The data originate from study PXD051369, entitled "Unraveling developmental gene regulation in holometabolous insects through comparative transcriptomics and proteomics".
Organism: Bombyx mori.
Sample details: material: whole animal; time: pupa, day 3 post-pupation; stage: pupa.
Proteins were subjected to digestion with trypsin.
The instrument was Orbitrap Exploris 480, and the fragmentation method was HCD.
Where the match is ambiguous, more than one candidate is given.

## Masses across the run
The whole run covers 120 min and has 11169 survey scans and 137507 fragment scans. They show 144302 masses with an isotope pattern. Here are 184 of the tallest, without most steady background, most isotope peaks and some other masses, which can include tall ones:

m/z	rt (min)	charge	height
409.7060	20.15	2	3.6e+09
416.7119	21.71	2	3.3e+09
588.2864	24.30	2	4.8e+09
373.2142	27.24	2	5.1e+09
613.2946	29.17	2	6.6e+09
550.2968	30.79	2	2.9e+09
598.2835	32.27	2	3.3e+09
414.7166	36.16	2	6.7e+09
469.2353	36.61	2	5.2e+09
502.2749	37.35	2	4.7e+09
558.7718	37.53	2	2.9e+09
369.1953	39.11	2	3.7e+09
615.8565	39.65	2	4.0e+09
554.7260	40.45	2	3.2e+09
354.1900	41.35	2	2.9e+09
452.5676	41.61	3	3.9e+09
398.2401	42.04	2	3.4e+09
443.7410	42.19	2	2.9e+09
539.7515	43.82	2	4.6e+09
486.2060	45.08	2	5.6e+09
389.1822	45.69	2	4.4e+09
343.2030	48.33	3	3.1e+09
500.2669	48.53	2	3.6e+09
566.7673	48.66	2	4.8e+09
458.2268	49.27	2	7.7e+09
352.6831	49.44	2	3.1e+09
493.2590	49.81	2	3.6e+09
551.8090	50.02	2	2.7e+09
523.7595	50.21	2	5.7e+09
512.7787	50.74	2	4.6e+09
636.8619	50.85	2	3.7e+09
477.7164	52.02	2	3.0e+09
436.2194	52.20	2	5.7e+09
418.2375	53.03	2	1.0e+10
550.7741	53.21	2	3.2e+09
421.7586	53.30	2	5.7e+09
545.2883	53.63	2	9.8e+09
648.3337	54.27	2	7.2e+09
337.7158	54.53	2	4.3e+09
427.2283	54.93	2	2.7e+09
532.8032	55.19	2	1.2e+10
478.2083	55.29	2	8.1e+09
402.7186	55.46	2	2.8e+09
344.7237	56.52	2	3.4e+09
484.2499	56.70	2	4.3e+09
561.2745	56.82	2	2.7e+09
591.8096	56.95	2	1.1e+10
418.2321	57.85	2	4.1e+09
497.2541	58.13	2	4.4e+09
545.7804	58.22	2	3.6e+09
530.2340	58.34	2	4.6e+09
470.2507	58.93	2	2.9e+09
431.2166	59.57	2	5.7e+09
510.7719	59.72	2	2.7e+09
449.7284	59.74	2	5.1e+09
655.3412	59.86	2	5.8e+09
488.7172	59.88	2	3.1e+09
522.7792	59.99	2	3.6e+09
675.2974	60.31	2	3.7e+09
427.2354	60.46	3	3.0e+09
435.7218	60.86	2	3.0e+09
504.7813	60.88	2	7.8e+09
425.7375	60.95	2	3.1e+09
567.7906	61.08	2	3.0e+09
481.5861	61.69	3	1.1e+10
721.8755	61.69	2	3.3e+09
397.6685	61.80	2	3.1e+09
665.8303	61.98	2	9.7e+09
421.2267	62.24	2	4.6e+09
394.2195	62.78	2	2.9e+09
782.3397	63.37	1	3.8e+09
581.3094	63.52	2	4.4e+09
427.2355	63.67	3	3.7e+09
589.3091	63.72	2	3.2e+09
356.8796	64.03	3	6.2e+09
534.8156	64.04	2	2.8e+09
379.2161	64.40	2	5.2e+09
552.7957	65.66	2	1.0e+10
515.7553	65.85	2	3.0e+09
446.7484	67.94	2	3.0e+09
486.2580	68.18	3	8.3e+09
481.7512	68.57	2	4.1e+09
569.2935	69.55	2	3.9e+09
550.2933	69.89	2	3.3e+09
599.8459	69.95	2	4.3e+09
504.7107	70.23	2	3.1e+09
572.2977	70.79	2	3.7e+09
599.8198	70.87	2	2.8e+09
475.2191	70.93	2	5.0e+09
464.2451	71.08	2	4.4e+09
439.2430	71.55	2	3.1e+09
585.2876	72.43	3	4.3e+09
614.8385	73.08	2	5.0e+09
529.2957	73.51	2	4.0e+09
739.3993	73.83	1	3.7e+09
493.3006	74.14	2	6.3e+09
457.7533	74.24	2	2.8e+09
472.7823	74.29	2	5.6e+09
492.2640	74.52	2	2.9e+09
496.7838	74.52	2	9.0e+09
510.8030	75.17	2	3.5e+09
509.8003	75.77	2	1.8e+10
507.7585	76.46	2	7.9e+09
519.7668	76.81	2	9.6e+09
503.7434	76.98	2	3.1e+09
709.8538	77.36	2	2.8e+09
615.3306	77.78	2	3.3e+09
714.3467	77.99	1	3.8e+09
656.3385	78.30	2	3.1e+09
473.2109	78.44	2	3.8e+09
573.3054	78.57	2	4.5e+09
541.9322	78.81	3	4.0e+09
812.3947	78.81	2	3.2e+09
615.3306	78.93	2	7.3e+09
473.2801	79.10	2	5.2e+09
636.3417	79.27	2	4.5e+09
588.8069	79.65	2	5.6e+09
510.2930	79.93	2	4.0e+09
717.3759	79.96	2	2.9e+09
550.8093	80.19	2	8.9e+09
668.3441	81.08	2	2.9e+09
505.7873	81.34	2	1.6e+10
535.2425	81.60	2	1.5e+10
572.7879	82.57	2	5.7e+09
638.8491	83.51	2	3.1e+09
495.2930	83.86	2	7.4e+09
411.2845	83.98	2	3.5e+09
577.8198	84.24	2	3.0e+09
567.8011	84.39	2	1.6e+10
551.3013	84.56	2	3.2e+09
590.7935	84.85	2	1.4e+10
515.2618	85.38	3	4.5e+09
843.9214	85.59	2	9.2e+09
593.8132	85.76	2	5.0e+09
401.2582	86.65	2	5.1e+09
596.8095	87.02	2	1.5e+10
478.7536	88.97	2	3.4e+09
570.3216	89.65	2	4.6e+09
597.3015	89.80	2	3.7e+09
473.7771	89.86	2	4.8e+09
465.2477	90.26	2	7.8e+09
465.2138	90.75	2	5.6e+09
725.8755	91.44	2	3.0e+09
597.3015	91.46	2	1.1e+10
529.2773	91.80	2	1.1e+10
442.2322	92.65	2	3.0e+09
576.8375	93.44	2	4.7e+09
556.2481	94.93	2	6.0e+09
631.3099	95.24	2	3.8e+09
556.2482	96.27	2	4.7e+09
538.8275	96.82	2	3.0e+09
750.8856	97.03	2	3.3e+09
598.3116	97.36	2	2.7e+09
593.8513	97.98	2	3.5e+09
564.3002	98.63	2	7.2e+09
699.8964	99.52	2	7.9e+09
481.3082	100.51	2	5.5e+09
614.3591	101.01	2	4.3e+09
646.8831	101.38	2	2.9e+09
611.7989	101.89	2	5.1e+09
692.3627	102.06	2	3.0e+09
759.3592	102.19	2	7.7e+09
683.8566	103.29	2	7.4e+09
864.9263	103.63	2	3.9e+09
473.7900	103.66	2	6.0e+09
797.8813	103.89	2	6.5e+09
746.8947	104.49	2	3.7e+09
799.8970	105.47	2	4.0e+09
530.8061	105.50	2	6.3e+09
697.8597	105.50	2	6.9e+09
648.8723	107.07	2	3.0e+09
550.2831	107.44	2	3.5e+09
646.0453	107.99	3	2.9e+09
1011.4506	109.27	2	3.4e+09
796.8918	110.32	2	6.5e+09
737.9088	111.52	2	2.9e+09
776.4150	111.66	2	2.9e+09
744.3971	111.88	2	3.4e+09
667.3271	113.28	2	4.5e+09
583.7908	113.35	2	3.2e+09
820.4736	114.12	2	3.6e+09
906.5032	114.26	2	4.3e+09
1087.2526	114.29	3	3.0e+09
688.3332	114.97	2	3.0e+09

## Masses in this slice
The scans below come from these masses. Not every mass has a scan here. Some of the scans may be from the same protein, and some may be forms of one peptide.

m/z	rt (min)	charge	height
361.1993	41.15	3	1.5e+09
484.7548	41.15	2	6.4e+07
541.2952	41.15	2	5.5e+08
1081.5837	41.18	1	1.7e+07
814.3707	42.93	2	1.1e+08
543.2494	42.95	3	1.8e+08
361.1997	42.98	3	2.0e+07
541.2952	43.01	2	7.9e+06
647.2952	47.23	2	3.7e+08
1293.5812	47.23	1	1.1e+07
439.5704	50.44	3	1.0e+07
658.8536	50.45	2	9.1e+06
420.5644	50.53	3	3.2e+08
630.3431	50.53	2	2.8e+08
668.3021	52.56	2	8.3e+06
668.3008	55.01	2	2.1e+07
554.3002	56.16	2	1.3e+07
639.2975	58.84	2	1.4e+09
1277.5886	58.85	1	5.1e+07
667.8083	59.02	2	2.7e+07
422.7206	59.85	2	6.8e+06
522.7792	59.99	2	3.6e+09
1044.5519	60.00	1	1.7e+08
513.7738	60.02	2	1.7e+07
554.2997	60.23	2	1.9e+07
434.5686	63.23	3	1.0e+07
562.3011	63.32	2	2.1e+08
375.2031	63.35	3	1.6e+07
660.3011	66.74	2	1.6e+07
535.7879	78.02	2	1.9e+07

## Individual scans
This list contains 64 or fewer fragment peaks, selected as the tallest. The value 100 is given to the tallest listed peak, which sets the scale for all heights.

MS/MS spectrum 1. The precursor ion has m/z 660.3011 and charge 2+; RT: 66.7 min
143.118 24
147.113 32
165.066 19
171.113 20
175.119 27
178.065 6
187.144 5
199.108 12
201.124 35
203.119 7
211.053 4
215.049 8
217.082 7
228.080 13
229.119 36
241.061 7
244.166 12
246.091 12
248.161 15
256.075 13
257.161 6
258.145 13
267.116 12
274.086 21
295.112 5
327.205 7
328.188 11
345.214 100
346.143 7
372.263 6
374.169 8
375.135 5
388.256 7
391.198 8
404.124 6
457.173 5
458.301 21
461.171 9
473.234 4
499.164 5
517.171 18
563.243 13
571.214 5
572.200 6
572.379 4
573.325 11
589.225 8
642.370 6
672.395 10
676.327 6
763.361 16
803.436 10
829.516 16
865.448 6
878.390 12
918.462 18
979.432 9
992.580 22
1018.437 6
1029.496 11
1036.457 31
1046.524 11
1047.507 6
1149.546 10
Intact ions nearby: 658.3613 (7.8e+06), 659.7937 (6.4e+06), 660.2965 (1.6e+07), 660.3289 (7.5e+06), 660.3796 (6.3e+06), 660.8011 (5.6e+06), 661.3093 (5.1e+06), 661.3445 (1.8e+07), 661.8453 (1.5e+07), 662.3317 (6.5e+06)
Explained peaks:
147.113	y1
248.161	y2
345.214	y3
458.301	y4
573.325	y5
672.395	y6
803.436	y7
918.462	y8
1046.524	y9
274.086	b2
517.171	b4
327.205	y3-H2O
328.188	y3-NH3
1029.496	y9-NH3
256.075	b2-H2O
499.164	b4-H2O
246.091	a2
346.143	DMV internal
375.135	QDM internal
404.124	C[Carbamidomethyl]QD internal
461.171	DMVD internal
Sequence: [Acetyl]-AC[Carbamidomethyl]QDMVDIPTK (prob. 0.90)

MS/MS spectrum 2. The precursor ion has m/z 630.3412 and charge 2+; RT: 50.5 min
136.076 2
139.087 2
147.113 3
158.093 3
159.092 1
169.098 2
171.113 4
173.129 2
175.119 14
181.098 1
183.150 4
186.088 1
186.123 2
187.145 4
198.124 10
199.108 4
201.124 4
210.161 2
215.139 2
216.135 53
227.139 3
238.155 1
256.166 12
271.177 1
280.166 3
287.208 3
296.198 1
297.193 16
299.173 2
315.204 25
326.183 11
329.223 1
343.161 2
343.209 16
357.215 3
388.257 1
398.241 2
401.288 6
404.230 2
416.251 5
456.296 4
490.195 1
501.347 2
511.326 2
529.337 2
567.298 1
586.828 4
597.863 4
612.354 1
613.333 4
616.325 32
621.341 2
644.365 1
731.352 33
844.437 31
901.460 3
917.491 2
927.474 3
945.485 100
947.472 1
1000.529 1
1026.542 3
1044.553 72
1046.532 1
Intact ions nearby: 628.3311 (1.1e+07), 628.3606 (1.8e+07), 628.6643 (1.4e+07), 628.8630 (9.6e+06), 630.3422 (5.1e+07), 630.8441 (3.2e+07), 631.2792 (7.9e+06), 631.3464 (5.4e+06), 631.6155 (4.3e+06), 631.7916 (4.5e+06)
Explained peaks:
175.119	y1
343.209	y3
456.296	y4
616.325	y5
731.352	y6
844.437	y7
945.485	y8
1044.553	y9
586.828	y10²⁺
216.135	b2
315.204	b3
416.251	b4
529.337	b5
644.365	b6
158.093	y1-NH3
326.183	y3-NH3
927.474	y8-H2O
1026.542	y9-H2O
198.124	b2-H2O
199.108	b2-NH3
297.193	b3-H2O
398.241	b4-H2O
511.326	b5-H2O
256.166	b5-H2O²⁺
287.208	a3
388.257	a4
621.341	precursor-H2O²⁺
169.098	PA internal
173.129	VT-CO internal
187.145	TL-CO internal
201.124	VT internal
215.139	TL internal
490.195	TLDC[Carbamidomethyl] internal
Sequence: SKVTLDC[Carbamidomethyl]IPAR (prob. 0.99)

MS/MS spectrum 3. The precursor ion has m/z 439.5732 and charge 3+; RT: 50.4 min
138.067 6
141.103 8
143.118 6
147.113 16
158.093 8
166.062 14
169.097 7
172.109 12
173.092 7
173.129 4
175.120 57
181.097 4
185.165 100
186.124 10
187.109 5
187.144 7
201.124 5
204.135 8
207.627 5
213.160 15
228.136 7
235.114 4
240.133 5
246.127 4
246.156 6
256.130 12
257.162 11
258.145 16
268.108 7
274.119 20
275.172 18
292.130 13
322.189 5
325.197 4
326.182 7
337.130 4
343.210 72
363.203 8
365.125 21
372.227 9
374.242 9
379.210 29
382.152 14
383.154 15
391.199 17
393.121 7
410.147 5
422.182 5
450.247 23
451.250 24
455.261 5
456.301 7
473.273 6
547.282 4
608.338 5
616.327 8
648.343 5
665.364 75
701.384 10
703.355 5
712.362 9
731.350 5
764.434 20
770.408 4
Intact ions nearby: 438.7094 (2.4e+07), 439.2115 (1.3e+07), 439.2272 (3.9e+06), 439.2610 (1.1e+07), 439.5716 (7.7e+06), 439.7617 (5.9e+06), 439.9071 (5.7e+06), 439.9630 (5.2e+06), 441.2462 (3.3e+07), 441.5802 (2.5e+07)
Explained peaks:
175.120	y1
246.156	y2
343.210	y3
172.109	y3²⁺
616.327	y5
731.350	y6
372.227	b3
473.273	b4
701.384	b6
158.093	y1-NH3
325.197	y3-H2O
326.182	y3-NH3
256.130	b2-NH3
455.261	b4-H2O
228.136	b4-H2O²⁺
Sequence: SK[Carbamidomethyl]VTLDC[Carbamidomethyl]IPAR (prob. 0.40) / [Carbamidomethyl]-SKVTLDC[Carbamidomethyl]IPAR (prob. 0.35) / something unlisted (prob. 0.25)
The doubt is over which residue is modified.

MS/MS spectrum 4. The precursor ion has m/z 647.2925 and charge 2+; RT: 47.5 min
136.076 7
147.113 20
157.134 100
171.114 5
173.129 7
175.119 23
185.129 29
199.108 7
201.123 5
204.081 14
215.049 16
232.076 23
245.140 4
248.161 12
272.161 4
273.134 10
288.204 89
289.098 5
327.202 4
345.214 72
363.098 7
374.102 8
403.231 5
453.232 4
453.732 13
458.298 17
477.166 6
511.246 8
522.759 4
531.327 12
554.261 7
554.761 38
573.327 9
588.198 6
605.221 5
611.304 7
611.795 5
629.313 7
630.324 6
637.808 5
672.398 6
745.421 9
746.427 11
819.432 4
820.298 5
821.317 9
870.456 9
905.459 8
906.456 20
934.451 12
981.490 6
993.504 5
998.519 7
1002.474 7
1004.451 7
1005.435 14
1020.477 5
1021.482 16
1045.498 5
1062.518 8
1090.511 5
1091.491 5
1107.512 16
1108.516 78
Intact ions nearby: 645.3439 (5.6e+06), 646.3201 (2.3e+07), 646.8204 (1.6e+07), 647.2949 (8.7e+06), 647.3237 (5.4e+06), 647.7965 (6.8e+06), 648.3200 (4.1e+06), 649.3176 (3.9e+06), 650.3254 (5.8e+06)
Against scan 1, the neutral mass is about 26.02 Da lighter. Shared peaks include that scan's y1, y2, y3, y4, y5 and y6.
Explained peaks:
147.113	y1
248.161	y2
345.214	y3
458.298	y4
573.327	y5
672.398	y6
819.432	y7
934.451	y8
1062.518	y9
232.076	b2
327.202	y3-H2O
870.456	y8-CH4SO
998.519	y9-CH4SO
1045.498	y9-NH3
522.759	y9-H2O²⁺
204.081	a2
477.166	DM[Oxidation]VD internal
Sequence: AC[Carbamidomethyl]QDM[Oxidation]VDIPTK (prob. 0.99)
Probably mixed in: AISDC[Carbamidomethyl]VDKDLR [z=2] - y1 175.119, b2 185.129, b3 272.161, y2 288.204, y3 403.231, y4 531.327, y6 745.421, y7 905.459, y8 1020.477, y9 1107.512

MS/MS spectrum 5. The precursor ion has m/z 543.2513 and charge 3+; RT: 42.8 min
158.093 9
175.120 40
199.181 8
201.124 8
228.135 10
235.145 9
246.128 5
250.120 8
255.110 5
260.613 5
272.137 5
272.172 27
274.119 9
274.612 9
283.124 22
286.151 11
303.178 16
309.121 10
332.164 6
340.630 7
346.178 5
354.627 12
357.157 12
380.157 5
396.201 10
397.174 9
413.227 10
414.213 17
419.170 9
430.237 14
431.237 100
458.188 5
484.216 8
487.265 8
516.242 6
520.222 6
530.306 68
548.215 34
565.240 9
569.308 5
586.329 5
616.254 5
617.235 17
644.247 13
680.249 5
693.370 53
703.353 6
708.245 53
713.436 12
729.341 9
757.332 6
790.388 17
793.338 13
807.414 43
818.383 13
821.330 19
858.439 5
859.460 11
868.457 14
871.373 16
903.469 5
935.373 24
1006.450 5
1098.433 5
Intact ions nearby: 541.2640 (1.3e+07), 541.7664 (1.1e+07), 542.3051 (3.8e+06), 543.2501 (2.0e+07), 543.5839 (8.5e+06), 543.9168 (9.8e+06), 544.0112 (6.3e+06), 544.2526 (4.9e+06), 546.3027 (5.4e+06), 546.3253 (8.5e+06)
Explained peaks:
175.120	y1
303.178	y2
431.237	y3
530.306	y4
693.370	y5
807.414	y6
272.137	b2
419.170	b3
548.215	b4
274.612	b4²⁺
708.245	b5
354.627	b5²⁺
821.330	b6
935.373	b7
1098.433	b8
158.093	y1-NH3
286.151	y2-NH3
413.227	y3-H2O
414.213	y3-NH3
790.388	y6-NH3
903.469	y7-NH3
255.110	b2-NH3
484.216	b4-CH4SO
644.247	b5-CH4SO
757.332	b6-CH4SO
871.373	b7-CH4SO
520.222	a4
680.249	a5
793.338	a6
228.135	LN internal
Sequence: DRM[Oxidation]EC[Carbamidomethyl]LNYVQQR (prob. 0.99)

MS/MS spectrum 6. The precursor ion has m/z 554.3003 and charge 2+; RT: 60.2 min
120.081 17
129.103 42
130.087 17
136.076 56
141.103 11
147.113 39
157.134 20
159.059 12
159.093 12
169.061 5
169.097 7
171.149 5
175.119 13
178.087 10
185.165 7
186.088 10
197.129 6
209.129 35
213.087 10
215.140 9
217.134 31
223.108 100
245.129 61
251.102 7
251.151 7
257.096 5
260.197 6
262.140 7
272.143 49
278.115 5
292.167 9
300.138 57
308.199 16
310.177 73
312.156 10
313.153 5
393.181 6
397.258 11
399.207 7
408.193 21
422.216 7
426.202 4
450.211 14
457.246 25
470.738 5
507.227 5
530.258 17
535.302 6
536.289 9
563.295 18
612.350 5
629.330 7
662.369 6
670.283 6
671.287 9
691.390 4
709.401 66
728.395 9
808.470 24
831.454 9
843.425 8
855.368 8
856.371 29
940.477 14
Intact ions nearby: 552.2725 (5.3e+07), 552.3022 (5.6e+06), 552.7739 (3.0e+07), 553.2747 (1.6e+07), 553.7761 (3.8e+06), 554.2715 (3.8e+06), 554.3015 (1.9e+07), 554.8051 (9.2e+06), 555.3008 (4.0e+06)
Explained peaks:
147.113	y1
260.197	y2
397.258	y3
612.350	y5
709.401	y6
808.470	y7
300.138	b2
399.207	b3
129.103	y1-H2O
130.087	y1-NH3
691.390	y6-H2O
272.143	a2
313.153	PSQ internal
450.211	PSQH internal
563.295	PSQHL internal
Sequence: [Delta:H(2)C(2)]-IC[Carbamidomethyl]VPSQHLK (prob. 0.90)

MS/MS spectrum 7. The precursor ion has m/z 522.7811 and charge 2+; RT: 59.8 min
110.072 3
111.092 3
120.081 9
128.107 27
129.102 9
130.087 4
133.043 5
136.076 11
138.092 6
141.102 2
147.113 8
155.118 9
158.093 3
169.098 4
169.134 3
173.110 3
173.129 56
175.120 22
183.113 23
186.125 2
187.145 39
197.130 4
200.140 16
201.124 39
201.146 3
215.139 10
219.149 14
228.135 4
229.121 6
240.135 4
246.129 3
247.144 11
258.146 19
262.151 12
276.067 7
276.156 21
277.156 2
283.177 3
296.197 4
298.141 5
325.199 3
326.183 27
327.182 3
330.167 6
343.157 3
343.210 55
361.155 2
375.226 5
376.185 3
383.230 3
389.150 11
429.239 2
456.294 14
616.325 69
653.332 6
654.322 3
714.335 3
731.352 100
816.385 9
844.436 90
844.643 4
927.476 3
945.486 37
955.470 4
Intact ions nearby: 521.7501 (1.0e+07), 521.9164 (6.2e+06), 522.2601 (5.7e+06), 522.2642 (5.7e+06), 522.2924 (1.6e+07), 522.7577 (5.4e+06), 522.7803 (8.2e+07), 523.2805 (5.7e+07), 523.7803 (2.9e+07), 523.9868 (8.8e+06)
Relative to scan 2, the neutral mass is about 215.12 Da lighter. Recurring here: scan 2's y1, y3, y4, y5, y6, y7 and y8. Shifted by that mass: that scan's b6 to 429.239 (b4 here).
Explained peaks:
175.120	y1
343.210	y3
456.294	y4
616.325	y5
731.352	y6
844.436	y7
945.486	y8
201.124	b2
429.239	b4
158.093	y1-NH3
325.199	y3-H2O
326.183	y3-NH3
927.476	y8-H2O
183.113	b2-H2O
296.197	b3-H2O
173.129	a2
141.102	PA-CO internal
169.098	PA internal
187.145	TL-CO internal
197.130	TL-H2O internal
215.139	TL internal
229.121	LD internal
276.067	DC[Carbamidomethyl] internal
330.167	TLD internal
389.150	LDC[Carbamidomethyl] internal
133.043	imm. C(cam)
Sequence: VTLDC[Carbamidomethyl]IPAR (prob. 0.99)

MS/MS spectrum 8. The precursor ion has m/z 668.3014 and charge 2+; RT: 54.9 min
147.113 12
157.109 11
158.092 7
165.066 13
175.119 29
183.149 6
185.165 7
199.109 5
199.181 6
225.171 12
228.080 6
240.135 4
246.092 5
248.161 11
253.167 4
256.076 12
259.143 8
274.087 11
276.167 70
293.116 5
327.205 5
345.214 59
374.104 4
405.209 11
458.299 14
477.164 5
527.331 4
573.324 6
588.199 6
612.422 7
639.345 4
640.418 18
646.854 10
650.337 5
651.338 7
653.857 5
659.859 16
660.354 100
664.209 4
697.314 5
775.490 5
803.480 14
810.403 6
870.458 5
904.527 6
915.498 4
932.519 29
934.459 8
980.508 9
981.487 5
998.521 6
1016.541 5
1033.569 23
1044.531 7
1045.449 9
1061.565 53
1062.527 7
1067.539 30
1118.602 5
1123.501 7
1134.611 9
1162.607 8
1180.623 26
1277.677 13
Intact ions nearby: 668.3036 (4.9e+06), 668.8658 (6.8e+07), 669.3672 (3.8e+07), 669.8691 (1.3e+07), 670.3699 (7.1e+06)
Against scan 1, this peptide measures about 16.00 Da heavier. Shared peaks include that scan's b2, y1, y2, y3, y4 and y5. Moved by the same mass: that scan's y8 to 934.459, y9 to 1062.527.
Explained peaks:
147.113	y1
248.161	y2
345.214	y3
458.299	y4
573.324	y5
934.459	y8
1062.527	y9
274.087	b2
664.209	b5
327.205	y3-H2O
870.458	y8-CH4SO
998.521	y9-CH4SO
256.076	b2-H2O
246.092	a2
Sequence: [Acetyl]-AC[Carbamidomethyl]QDM[Oxidation]VDIPTK (prob. 0.90)

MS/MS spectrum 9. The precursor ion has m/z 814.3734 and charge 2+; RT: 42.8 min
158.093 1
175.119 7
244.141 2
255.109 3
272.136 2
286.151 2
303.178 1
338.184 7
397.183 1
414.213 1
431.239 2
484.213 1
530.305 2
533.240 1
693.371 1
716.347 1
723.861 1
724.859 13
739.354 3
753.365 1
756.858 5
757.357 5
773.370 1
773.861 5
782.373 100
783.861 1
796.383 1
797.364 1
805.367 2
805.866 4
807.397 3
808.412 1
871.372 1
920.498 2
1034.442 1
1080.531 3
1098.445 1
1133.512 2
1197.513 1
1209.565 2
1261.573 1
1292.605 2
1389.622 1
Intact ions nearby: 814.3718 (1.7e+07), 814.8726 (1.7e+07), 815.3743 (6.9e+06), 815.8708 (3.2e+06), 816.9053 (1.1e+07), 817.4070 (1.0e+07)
The same neutral mass as scan 5, at another charge and at about the same time. The peaks in common include scan 5's b2, b8, y1, y2, y3, y4 and y5.
Explained peaks:
175.119	y1
303.178	y2
431.239	y3
530.305	y4
693.371	y5
920.498	y7
1080.531	y8
1209.565	y9
756.858	y11²⁺
272.136	b2
1098.445	b8
1197.513	b9
158.093	y1-NH3
286.151	y2-NH3
414.213	y3-NH3
1292.605	y10-CH4SO
724.859	y11-CH4SO²⁺
255.109	b2-NH3
871.372	b7-CH4SO
1034.442	b8-CH4SO
1133.512	b9-CH4SO
1261.573	b10-CH4SO
1389.622	b11-CH4SO
244.141	a2
782.373	precursor-CH4SO²⁺
805.367	precursor-H2O²⁺
805.866	precursor-NH3²⁺
757.357	y11²⁺+i
Sequence: DRM[Oxidation]EC[Carbamidomethyl]LNYVQQR (prob. 0.99)

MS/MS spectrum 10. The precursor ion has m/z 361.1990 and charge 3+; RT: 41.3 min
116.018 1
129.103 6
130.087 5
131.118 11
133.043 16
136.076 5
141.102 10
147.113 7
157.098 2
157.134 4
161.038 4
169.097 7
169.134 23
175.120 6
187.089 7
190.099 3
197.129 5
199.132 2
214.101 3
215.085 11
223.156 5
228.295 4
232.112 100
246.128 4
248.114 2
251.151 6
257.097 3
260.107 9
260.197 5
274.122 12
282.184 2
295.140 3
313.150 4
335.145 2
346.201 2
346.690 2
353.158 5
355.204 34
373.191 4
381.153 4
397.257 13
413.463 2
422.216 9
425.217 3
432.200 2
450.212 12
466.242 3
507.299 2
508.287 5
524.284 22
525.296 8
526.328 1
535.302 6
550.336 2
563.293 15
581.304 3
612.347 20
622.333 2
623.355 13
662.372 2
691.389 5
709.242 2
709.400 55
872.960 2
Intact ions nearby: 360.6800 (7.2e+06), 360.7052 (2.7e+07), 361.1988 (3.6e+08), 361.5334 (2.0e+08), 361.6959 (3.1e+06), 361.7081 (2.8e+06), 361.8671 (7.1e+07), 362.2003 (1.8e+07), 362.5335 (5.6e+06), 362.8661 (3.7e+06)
Against scan 6, the neutral mass is about 26.01 Da lighter. The peaks in common include scan 6's y1, y2, y3, y5 and y6. Moved by the same mass: scan 6's b2 to 274.122, b3 to 373.191.
Explained peaks:
147.113	y1
260.197	y2
397.257	y3
199.132	y3²⁺
612.347	y5
709.400	y6
355.204	y6²⁺
274.122	b2
373.191	b3
129.103	y1-H2O
130.087	y1-NH3
508.287	y4-NH3
691.389	y6-H2O
346.201	y6-H2O²⁺
346.690	y6-NH3²⁺
246.128	a2
295.140	PSQ-H2O internal
313.150	PSQ internal
335.145	SQH-H2O internal
353.158	SQH internal
450.212	PSQH internal
466.242	SQHL internal
563.293	PSQHL internal
133.043	imm. C(cam)
Sequence: IC[Carbamidomethyl]VPSQHLK (prob. 0.99)

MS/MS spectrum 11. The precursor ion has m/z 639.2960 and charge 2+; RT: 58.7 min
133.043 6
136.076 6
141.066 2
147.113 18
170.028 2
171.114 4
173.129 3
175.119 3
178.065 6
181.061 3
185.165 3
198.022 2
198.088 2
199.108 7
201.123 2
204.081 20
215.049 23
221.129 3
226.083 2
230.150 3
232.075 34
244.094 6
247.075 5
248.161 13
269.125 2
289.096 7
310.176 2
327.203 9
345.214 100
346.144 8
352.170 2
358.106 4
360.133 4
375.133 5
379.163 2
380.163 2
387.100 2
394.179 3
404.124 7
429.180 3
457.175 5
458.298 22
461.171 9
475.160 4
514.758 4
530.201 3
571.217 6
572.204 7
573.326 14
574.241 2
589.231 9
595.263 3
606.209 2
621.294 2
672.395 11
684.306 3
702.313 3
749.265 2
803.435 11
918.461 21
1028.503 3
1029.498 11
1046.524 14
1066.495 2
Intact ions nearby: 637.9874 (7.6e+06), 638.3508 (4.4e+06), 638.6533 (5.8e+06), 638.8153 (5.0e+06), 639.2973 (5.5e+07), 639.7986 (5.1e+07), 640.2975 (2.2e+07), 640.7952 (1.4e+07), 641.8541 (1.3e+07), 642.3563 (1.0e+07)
Against scan 4, the neutral mass is about 15.99 Da lighter. Shared peaks include scan 4's b2, y1, y2, y3, y4, y5 and y6. Moved by the same mass: scan 4's y7 to 803.435, y8 to 918.461, y9 to 1046.524.
Explained peaks:
147.113	y1
248.161	y2
345.214	y3
458.298	y4
573.326	y5
672.395	y6
803.435	y7
918.461	y8
1046.524	y9
232.075	b2
360.133	b3
475.160	b4
606.209	b5
230.150	y2-H2O
327.203	y3-H2O
1028.503	y9-H2O
1029.498	y9-NH3
514.758	y9-H2O²⁺
595.263	y10-NH3²⁺
204.081	a2
171.114	PT-CO internal
199.108	PT internal
244.094	QD internal
247.075	DM internal
289.096	C[Carbamidomethyl]Q internal
346.144	DMV internal
375.133	QDM internal
404.124	C[Carbamidomethyl]QD internal
461.171	DMVD internal
133.043	imm. C(cam)
Sequence: AC[Carbamidomethyl]QDMVDIPTK (prob. 0.99)

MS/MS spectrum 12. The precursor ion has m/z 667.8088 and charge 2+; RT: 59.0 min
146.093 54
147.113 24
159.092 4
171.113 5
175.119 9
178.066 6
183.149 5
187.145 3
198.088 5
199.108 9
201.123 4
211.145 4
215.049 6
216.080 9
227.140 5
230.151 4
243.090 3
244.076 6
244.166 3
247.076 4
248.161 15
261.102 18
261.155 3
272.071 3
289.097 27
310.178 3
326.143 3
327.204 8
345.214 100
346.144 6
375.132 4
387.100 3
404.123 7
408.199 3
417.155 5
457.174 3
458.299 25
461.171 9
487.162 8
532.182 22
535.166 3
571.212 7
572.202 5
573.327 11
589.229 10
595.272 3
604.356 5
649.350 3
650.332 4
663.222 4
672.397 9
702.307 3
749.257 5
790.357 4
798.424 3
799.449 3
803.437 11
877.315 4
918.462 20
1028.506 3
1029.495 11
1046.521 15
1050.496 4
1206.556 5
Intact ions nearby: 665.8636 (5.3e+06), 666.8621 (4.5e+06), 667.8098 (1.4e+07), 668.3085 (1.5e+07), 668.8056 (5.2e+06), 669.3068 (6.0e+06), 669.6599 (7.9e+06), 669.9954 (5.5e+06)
Relative to scan 11, the neutral mass is about 57.03 Da heavier. Shared peaks include scan 11's y2, y3, y4, y5, y6, y7, y8 and y9. Moved by the same mass: that scan's b2 to 289.097, b3 to 417.155, b4 to 532.182, b5 to 663.222.
Explained peaks:
147.113	y1
248.161	y2
345.214	y3
458.299	y4
573.327	y5
672.397	y6
803.437	y7
918.462	y8
1046.521	y9
1206.556	y10
289.097	b2
417.155	b3
532.182	b4
663.222	b5
877.315	b7
230.151	y2-H2O
327.204	y3-H2O
1028.506	y9-H2O
1029.495	y9-NH3
595.272	y10-NH3²⁺
261.102	a2
171.113	PT-CO internal
183.149	IP-CO internal
199.108	PT internal
211.145	IP internal
247.076	DM internal
346.144	DMV internal
375.132	QDM internal
404.123	C[Carbamidomethyl]QD internal
461.171	DMVD internal
535.166	C[Carbamidomethyl]QDM internal
Sequence: [Carbamidomethyl]-AC[Carbamidomethyl]QDMVDIPTK (prob. 0.85) / something unlisted (prob. 0.15)

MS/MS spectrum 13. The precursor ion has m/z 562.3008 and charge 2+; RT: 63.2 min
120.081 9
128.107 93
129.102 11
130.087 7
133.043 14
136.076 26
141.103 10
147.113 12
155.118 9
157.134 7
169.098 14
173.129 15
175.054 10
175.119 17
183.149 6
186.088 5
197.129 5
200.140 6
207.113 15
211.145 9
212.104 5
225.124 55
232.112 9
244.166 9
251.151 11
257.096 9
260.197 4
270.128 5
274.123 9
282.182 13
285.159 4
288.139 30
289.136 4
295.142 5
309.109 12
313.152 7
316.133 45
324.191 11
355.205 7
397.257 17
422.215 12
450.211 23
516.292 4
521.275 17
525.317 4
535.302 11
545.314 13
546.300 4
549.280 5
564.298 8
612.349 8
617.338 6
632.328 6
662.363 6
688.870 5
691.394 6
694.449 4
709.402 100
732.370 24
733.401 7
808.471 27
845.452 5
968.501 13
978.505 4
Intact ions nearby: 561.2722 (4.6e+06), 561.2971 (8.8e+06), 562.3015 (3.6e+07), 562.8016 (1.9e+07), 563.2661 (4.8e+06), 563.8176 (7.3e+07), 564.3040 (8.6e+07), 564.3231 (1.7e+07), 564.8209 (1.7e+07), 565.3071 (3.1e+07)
Compared with scan 10, the neutral mass is about 42.01 Da heavier. The peaks in common include scan 10's y1, y2, y3, y5, y6 and y6²⁺. Moved by the same mass: scan 10's b2 to 316.133.
Explained peaks:
147.113	y1
260.197	y2
397.257	y3
525.317	y4
612.349	y5
709.402	y6
355.205	y6²⁺
808.471	y7
968.501	y8
316.133	b2
129.102	y1-H2O
130.087	y1-NH3
691.394	y6-H2O
128.107	a1
288.139	a2
197.129	VP internal
251.151	HL internal
295.142	PSQ-H2O internal
313.152	PSQ internal
450.211	PSQH internal
133.043	imm. C(cam)
Sequence: [Acetyl]-IC[Carbamidomethyl]VPSQHLK (prob. 0.85) / something unlisted (prob. 0.15)

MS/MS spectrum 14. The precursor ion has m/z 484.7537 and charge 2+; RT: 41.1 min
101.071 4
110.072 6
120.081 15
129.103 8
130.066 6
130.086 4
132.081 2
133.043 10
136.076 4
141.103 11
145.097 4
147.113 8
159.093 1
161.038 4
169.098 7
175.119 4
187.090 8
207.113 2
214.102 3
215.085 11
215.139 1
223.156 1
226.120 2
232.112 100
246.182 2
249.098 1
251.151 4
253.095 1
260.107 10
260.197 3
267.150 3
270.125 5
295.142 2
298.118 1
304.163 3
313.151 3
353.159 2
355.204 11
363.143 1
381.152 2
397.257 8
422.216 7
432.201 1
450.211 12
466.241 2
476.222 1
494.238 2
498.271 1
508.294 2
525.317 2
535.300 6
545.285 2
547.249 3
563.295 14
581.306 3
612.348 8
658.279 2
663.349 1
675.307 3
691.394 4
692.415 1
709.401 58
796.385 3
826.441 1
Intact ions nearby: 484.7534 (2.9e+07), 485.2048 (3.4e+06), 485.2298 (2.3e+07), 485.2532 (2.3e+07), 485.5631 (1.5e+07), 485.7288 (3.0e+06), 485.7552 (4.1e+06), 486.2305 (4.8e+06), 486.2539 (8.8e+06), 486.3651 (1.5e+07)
Against scan 10, the neutral mass is about 113.08 Da lighter. The two peak together, so the shorter may have broken off the longer in the ion source. Shared peaks include scan 10's y1, y2, y3, y5, y6 and y6²⁺. Moved by the same mass: scan 10's b3 to 260.107 (b2 here).
Explained peaks:
147.113	y1
260.197	y2
397.257	y3
525.317	y4
612.348	y5
709.401	y6
355.204	y6²⁺
260.107	b2
129.103	y1-H2O
130.086	y1-NH3
508.294	y4-NH3
691.394	y6-H2O
133.043	a1
232.112	a2
223.156	HL-CO internal
251.151	HL internal
295.142	PSQ-H2O internal
313.151	PSQ internal
353.159	SQH internal
450.211	PSQH internal
466.241	SQHL internal
563.295	PSQHL internal
101.071	imm. Q
110.072	imm. H
Sequence: C[Carbamidomethyl]VPSQHLK (prob. 0.99)

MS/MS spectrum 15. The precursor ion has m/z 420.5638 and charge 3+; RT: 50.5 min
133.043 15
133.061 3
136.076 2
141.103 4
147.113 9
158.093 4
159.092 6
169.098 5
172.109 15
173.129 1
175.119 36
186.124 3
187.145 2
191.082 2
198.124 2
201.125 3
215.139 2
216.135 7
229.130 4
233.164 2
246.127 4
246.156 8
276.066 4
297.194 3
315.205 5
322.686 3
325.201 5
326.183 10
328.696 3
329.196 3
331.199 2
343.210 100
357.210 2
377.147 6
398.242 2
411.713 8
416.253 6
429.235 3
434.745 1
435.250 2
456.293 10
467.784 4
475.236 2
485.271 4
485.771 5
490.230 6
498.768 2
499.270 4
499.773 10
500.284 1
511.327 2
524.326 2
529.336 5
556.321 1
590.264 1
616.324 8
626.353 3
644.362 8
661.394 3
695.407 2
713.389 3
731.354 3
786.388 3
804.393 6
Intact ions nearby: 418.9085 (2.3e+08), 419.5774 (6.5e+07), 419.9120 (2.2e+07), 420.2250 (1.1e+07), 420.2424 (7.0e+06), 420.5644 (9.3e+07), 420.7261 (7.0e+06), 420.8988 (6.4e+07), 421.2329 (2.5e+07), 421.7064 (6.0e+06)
Same neutral mass as scan 2, at another charge and at about the same time. Shared peaks include scan 2's b4, b5, b6, y1, y3, y4, y5 and y6.
Explained peaks:
175.119	y1
246.156	y2
343.210	y3
172.109	y3²⁺
456.293	y4
616.324	y5
731.354	y6
216.135	b2
315.205	b3
416.253	b4
529.336	b5
644.362	b6
322.686	b6²⁺
804.393	b7
158.093	y1-NH3
229.130	y2-NH3
325.201	y3-H2O
326.183	y3-NH3
198.124	b2-H2O
297.194	b3-H2O
398.242	b4-H2O
511.327	b5-H2O
626.353	b6-H2O
786.388	b7-H2O
498.768	b9-H2O²⁺
141.103	PA-CO internal
169.098	PA internal
173.129	VT-CO internal
187.145	TL-CO internal
201.125	VT internal
215.139	TL internal
276.066	DC[Carbamidomethyl] internal
429.235	VTLD internal
133.043	imm. C(cam)
Sequence: SKVTLDC[Carbamidomethyl]IPAR (prob. 0.99)

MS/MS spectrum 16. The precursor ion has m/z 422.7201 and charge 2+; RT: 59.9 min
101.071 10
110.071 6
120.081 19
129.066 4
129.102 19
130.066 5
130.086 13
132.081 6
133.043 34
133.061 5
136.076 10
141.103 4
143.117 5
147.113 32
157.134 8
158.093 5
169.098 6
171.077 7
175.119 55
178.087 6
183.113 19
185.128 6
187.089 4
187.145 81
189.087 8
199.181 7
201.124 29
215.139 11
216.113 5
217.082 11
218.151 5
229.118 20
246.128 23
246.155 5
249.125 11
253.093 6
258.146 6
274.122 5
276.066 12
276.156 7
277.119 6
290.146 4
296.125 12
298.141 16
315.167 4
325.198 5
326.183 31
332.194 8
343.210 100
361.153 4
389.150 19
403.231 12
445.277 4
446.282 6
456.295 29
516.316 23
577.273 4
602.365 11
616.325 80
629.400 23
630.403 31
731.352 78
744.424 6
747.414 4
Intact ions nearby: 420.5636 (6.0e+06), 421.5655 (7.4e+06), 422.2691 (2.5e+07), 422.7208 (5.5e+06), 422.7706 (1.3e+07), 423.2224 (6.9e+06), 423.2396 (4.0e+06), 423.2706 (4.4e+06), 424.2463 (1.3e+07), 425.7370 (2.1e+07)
Compared with scan 7, the neutral mass is about 200.12 Da lighter. Shared peaks include that scan's y1, y3, y4, y5 and y6. Shifted by that mass: that scan's b4 to 229.118 (b2 here).
Explained peaks:
175.119	y1
246.155	y2
343.210	y3
456.295	y4
616.325	y5
731.352	y6
229.118	b2
389.150	b3
158.093	y1-NH3
325.198	y3-H2O
326.183	y3-NH3
201.124	a2
361.153	a3
141.103	PA-CO internal
169.098	PA internal
246.128	C[Carbamidomethyl]I-CO internal
274.122	C[Carbamidomethyl]I internal
276.066	DC[Carbamidomethyl] internal
133.043	imm. C(cam)
Sequence: LDC[Carbamidomethyl]IPAR (prob. 0.99)

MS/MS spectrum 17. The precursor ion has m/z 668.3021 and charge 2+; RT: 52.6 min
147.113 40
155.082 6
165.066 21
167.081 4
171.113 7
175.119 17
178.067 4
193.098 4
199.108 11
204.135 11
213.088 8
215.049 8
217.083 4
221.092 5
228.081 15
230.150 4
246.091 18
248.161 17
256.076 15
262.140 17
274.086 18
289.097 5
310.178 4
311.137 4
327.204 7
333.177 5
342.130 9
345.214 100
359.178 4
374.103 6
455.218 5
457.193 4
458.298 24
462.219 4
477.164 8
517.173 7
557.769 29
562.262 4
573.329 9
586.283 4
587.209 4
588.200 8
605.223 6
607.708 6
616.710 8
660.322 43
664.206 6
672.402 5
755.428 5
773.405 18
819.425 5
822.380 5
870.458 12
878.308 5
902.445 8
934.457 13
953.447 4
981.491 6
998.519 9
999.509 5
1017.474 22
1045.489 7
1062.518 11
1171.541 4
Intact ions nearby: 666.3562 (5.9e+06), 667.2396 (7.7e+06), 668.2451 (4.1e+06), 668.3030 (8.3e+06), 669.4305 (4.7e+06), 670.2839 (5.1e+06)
Same precursor as scan 8, but 2 min earlier. The peaks in common include that scan's b5, y1, y2, y3, y4, y5, y8 and y9.
Explained peaks:
147.113	y1
248.161	y2
345.214	y3
458.298	y4
573.329	y5
672.402	y6
819.425	y7
934.457	y8
1062.518	y9
274.086	b2
517.173	b4
664.206	b5
878.308	b7
230.150	y2-H2O
327.204	y3-H2O
755.428	y7-CH4SO
870.458	y8-CH4SO
998.519	y9-CH4SO
1045.489	y9-NH3
256.076	b2-H2O
246.091	a2
171.113	PT-CO internal
199.108	PT internal
289.097	C[Carbamidomethyl]Q internal
477.164	DM[Oxidation]VD internal
Sequence: [Acetyl]-AC[Carbamidomethyl]QDM[Oxidation]VDIPTK (prob. 0.90)

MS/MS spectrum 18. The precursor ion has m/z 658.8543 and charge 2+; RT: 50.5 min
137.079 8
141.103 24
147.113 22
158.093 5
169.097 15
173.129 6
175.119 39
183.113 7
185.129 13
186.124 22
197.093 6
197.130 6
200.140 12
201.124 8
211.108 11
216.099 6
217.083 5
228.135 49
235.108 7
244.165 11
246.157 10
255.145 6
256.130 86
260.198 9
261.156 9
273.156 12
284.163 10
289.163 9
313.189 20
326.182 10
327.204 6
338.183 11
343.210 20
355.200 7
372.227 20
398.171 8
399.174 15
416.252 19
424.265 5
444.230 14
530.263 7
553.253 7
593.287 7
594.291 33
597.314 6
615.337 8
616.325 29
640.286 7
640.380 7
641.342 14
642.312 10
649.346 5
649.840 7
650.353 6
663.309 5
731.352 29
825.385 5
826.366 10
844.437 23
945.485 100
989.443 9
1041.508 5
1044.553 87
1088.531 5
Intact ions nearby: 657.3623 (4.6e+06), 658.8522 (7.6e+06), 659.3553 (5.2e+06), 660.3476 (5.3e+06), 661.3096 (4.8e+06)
Against scan 15, the neutral mass is about 57.02 Da heavier. Recurring here: that scan's y1, y2, y3, y5 and y6. Shifted by that mass: that scan's b2 to 273.156, b3 to 372.227.
Explained peaks:
175.119	y1
246.157	y2
343.210	y3
616.325	y5
731.352	y6
844.437	y7
945.485	y8
1044.553	y9
615.337	y10²⁺
273.156	b2
372.227	b3
158.093	y1-NH3
326.182	y3-NH3
255.145	b2-H2O
256.130	b2-NH3
355.200	b3-NH3
141.103	PA-CO internal
169.097	PA internal
173.129	VT-CO internal
183.113	VT-H2O internal
201.124	VT internal
Sequence: SK[Carbamidomethyl]VTLDC[Carbamidomethyl]IPAR (prob. 0.70) / [Carbamidomethyl]-SKVTLDC[Carbamidomethyl]IPAR (prob. 0.20)
The doubt is over which residue is modified.

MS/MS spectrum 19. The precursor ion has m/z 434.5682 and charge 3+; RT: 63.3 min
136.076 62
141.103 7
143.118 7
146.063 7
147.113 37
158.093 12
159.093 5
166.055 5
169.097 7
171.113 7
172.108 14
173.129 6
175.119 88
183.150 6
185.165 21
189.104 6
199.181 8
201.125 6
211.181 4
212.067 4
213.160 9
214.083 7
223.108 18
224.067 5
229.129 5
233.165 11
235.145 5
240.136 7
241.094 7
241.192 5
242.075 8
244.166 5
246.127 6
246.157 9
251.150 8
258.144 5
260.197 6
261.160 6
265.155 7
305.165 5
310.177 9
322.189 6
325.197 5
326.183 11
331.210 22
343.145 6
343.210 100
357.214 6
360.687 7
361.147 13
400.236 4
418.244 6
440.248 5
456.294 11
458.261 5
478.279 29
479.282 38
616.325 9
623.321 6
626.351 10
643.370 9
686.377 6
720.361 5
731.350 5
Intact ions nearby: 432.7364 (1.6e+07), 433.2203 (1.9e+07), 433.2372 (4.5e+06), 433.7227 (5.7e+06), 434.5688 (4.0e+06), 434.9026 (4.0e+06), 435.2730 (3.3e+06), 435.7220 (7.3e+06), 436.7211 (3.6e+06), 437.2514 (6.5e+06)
Compared with scan 15, this peptide measures about 42.01 Da heavier. Recurring here: scan 15's y1, y2, y3, y3²⁺, y4, y5 and y6. Moved by the same mass: that scan's b2 to 258.144, b3 to 357.214, b4 to 458.261, b6 to 686.377.
Explained peaks:
175.119	y1
246.157	y2
343.210	y3
172.108	y3²⁺
456.294	y4
616.325	y5
731.350	y6
258.144	b2
357.214	b3
458.261	b4
686.377	b6
158.093	y1-NH3
229.129	y2-NH3
325.197	y3-H2O
326.183	y3-NH3
240.136	b2-H2O
440.248	b4-H2O
Sequence: [Acetyl]-SKVTLDC[Carbamidomethyl]IPAR (prob. 0.90)

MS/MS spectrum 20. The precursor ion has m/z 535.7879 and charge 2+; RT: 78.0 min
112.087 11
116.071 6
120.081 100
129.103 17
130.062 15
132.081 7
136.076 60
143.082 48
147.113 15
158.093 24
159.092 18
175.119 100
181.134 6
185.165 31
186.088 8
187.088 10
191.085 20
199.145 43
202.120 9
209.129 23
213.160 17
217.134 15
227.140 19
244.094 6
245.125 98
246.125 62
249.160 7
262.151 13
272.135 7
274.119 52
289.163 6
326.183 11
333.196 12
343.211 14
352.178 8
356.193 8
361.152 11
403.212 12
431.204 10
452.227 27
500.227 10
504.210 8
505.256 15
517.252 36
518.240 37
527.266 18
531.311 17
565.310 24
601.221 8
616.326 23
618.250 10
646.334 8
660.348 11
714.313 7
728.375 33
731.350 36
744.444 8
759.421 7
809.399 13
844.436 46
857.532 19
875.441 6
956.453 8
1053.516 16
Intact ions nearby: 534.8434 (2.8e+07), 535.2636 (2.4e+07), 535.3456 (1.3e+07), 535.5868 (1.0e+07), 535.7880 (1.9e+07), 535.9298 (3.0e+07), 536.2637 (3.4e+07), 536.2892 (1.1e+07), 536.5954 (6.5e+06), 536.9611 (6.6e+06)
Relative to scan 7, this peptide measures about 26.01 Da heavier. The peaks in common include that scan's y1, y3, y5, y6 and y7. Shifted by that mass: scan 7's b2 to 227.140.
Explained peaks:
175.119	y1
343.211	y3
616.326	y5
731.350	y6
844.436	y7
227.140	b2
728.375	b6
158.093	y1-NH3
326.183	y3-NH3
209.129	b2-H2O
199.145	a2
112.087	imm. R-NH3
Sequence: [Delta:H(2)C(2)]-VTLDC[Carbamidomethyl]IPAR (prob. 0.85) / something unlisted (prob. 0.15)

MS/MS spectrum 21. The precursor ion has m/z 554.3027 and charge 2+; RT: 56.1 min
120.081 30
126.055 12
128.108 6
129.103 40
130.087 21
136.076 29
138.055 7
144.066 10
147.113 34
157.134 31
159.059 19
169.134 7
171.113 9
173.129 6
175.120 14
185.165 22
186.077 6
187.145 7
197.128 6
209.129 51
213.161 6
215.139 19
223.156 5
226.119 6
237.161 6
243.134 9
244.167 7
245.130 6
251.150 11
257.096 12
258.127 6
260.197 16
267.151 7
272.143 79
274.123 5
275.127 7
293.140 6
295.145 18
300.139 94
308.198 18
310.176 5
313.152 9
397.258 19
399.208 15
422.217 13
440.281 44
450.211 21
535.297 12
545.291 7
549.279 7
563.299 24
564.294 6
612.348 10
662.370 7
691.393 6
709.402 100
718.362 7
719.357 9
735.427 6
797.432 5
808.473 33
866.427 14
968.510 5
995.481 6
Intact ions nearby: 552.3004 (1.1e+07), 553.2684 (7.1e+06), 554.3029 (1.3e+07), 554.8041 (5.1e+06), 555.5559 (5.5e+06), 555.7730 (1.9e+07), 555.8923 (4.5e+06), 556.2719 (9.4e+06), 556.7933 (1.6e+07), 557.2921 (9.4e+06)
Same precursor as scan 6, but 4 min earlier. Shared peaks include scan 6's b2, b3, y1, y2, y3, y5, y6 and y7.
Explained peaks:
147.113	y1
260.197	y2
397.258	y3
612.348	y5
709.402	y6
808.473	y7
968.510	y8
300.139	b2
399.208	b3
129.103	y1-H2O
130.087	y1-NH3
691.393	y6-H2O
272.143	a2
313.152	PSQ internal
450.211	PSQH internal
563.299	PSQHL internal
Sequence: [Delta:H(2)C(2)]-IC[Carbamidomethyl]VPSQHLK (prob. 0.90)

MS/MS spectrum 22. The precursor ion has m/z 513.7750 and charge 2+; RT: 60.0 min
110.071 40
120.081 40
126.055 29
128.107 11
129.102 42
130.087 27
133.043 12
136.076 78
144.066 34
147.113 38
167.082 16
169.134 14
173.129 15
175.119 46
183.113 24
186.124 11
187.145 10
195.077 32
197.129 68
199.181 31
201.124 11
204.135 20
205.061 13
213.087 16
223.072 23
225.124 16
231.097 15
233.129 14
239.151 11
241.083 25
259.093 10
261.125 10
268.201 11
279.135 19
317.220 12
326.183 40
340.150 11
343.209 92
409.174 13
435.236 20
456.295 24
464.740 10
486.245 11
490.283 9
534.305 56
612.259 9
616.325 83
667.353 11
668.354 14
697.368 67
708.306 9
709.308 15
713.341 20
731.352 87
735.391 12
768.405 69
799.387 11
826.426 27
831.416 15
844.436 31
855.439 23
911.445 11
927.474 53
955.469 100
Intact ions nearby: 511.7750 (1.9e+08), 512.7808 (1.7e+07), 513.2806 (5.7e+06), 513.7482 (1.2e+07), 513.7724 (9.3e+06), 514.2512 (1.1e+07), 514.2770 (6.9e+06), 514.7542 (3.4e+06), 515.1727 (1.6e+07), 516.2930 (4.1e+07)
Relative to scan 7, this peptide measures about 18.01 Da lighter. Shared peaks include that scan's y1, y3, y4, y5, y6 and y7. Moved by the same mass: that scan's b2 to 183.113, y8 to 927.474.
Explained peaks:
175.119	y1
343.209	y3
456.295	y4
616.325	y5
731.352	y6
844.436	y7
927.474	y8
183.113	b2
326.183	y3-NH3
713.341	y6-H2O
826.426	y7-H2O
268.201	a3
133.043	imm. C(cam)
Sequence: VT[Dehydrated]LDC[Carbamidomethyl]IPAR (prob. 0.60) / VTLD[Dehydrated]C[Carbamidomethyl]IPAR (prob. 0.25) / something unlisted (prob. 0.15)
The doubt is over which residue is modified.

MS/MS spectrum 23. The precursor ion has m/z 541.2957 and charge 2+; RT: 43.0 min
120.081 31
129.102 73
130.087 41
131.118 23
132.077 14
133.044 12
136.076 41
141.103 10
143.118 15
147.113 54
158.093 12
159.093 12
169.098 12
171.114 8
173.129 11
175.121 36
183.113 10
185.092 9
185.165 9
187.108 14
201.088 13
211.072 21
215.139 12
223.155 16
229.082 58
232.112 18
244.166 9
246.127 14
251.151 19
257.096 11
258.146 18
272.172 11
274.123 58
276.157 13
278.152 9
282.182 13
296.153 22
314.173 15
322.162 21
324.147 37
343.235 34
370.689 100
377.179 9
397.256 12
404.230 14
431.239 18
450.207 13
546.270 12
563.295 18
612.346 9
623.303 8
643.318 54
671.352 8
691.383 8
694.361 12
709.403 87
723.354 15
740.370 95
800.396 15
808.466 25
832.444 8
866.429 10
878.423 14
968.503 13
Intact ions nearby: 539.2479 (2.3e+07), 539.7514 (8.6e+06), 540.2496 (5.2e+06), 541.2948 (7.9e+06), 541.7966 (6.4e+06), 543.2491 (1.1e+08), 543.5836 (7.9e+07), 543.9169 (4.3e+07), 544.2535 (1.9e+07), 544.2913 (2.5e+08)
Same neutral mass as scan 10, in a different charge state, but 2 min later. Shared peaks include scan 10's b2, y1, y3, y5 and y6.
Explained peaks:
147.113	y1
397.256	y3
612.346	y5
709.403	y6
808.466	y7
968.503	y8
274.123	b2
129.102	y1-H2O
130.087	y1-NH3
691.383	y6-H2O
246.127	a2
450.207	PSQH internal
563.295	PSQHL internal
133.044	imm. C(cam)
Sequence: IC[Carbamidomethyl]VPSQHLK (prob. 0.99)

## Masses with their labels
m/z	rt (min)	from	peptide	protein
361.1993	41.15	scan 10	IC[Carbamidomethyl]VPSQHLK	Transferrin (O97158)
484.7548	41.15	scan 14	C[Carbamidomethyl]VPSQHLK	Transferrin (O97158)
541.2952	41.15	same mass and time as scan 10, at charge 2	IC[Carbamidomethyl]VPSQHLK	Transferrin (O97158)
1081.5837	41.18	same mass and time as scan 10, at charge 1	IC[Carbamidomethyl]VPSQHLK	Transferrin (O97158)
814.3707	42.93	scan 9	DRM[Oxidation]EC[Carbamidomethyl]LNYVQQR	Transferrin (O97158)
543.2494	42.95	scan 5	DRM[Oxidation]EC[Carbamidomethyl]LNYVQQR	Transferrin (O97158)
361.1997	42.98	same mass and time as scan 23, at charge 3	IC[Carbamidomethyl]VPSQHLK	Transferrin (O97158)
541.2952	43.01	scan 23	IC[Carbamidomethyl]VPSQHLK	Transferrin (O97158)
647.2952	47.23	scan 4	AC[Carbamidomethyl]QDM[Oxidation]VDIPTK	Transferrin (O97158)
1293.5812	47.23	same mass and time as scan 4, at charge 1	AC[Carbamidomethyl]QDM[Oxidation]VDIPTK	Transferrin (O97158)
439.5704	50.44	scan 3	SK[Carbamidomethyl]VTLDC[Carbamidomethyl]IPAR (only a guess)	Transferrin (O97158), if the peptide is right
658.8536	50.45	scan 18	SK[Carbamidomethyl]VTLDC[Carbamidomethyl]IPAR (site uncertain)	Transferrin (O97158)
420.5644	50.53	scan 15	SKVTLDC[Carbamidomethyl]IPAR	Transferrin (O97158)
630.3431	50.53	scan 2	SKVTLDC[Carbamidomethyl]IPAR	Transferrin (O97158)
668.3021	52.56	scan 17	[Acetyl]-AC[Carbamidomethyl]QDM[Oxidation]VDIPTK	Transferrin (O97158)
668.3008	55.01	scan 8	[Acetyl]-AC[Carbamidomethyl]QDM[Oxidation]VDIPTK	Transferrin (O97158)
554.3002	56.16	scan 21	[Delta:H(2)C(2)]-IC[Carbamidomethyl]VPSQHLK	Transferrin (O97158)
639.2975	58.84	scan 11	AC[Carbamidomethyl]QDMVDIPTK	Transferrin (O97158)
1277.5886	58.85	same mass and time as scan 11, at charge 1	AC[Carbamidomethyl]QDMVDIPTK	Transferrin (O97158)
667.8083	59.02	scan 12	[Carbamidomethyl]-AC[Carbamidomethyl]QDMVDIPTK	Transferrin (O97158)
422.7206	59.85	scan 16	LDC[Carbamidomethyl]IPAR	Transferrin (O97158)
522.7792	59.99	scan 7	VTLDC[Carbamidomethyl]IPAR	Transferrin (O97158)
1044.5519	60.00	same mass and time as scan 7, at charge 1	VTLDC[Carbamidomethyl]IPAR	Transferrin (O97158)
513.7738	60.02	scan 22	VT[Dehydrated]LDC[Carbamidomethyl]IPAR (site uncertain)	Transferrin (O97158)
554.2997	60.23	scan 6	[Delta:H(2)C(2)]-IC[Carbamidomethyl]VPSQHLK	Transferrin (O97158)
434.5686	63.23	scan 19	[Acetyl]-SKVTLDC[Carbamidomethyl]IPAR	Transferrin (O97158)
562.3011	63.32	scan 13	[Acetyl]-IC[Carbamidomethyl]VPSQHLK	Transferrin (O97158)
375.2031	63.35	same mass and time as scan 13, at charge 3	[Acetyl]-IC[Carbamidomethyl]VPSQHLK	Transferrin (O97158)
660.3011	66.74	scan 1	[Acetyl]-AC[Carbamidomethyl]QDMVDIPTK	Transferrin (O97158)
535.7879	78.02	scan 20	[Delta:H(2)C(2)]-VTLDC[Carbamidomethyl]IPAR	Transferrin (O97158)

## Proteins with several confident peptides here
- Scans 1, 2, 4, 5, 6, 7, 8, 9, 10, 11, 12, 13, 14, 15, 16, 17, 18, 19, 20, 21, 22 and 23: 7 peptides of Transferrin (692564, O97158). These scans cover residues 25-67 of its 681 residues. Scan 3 may belong here too.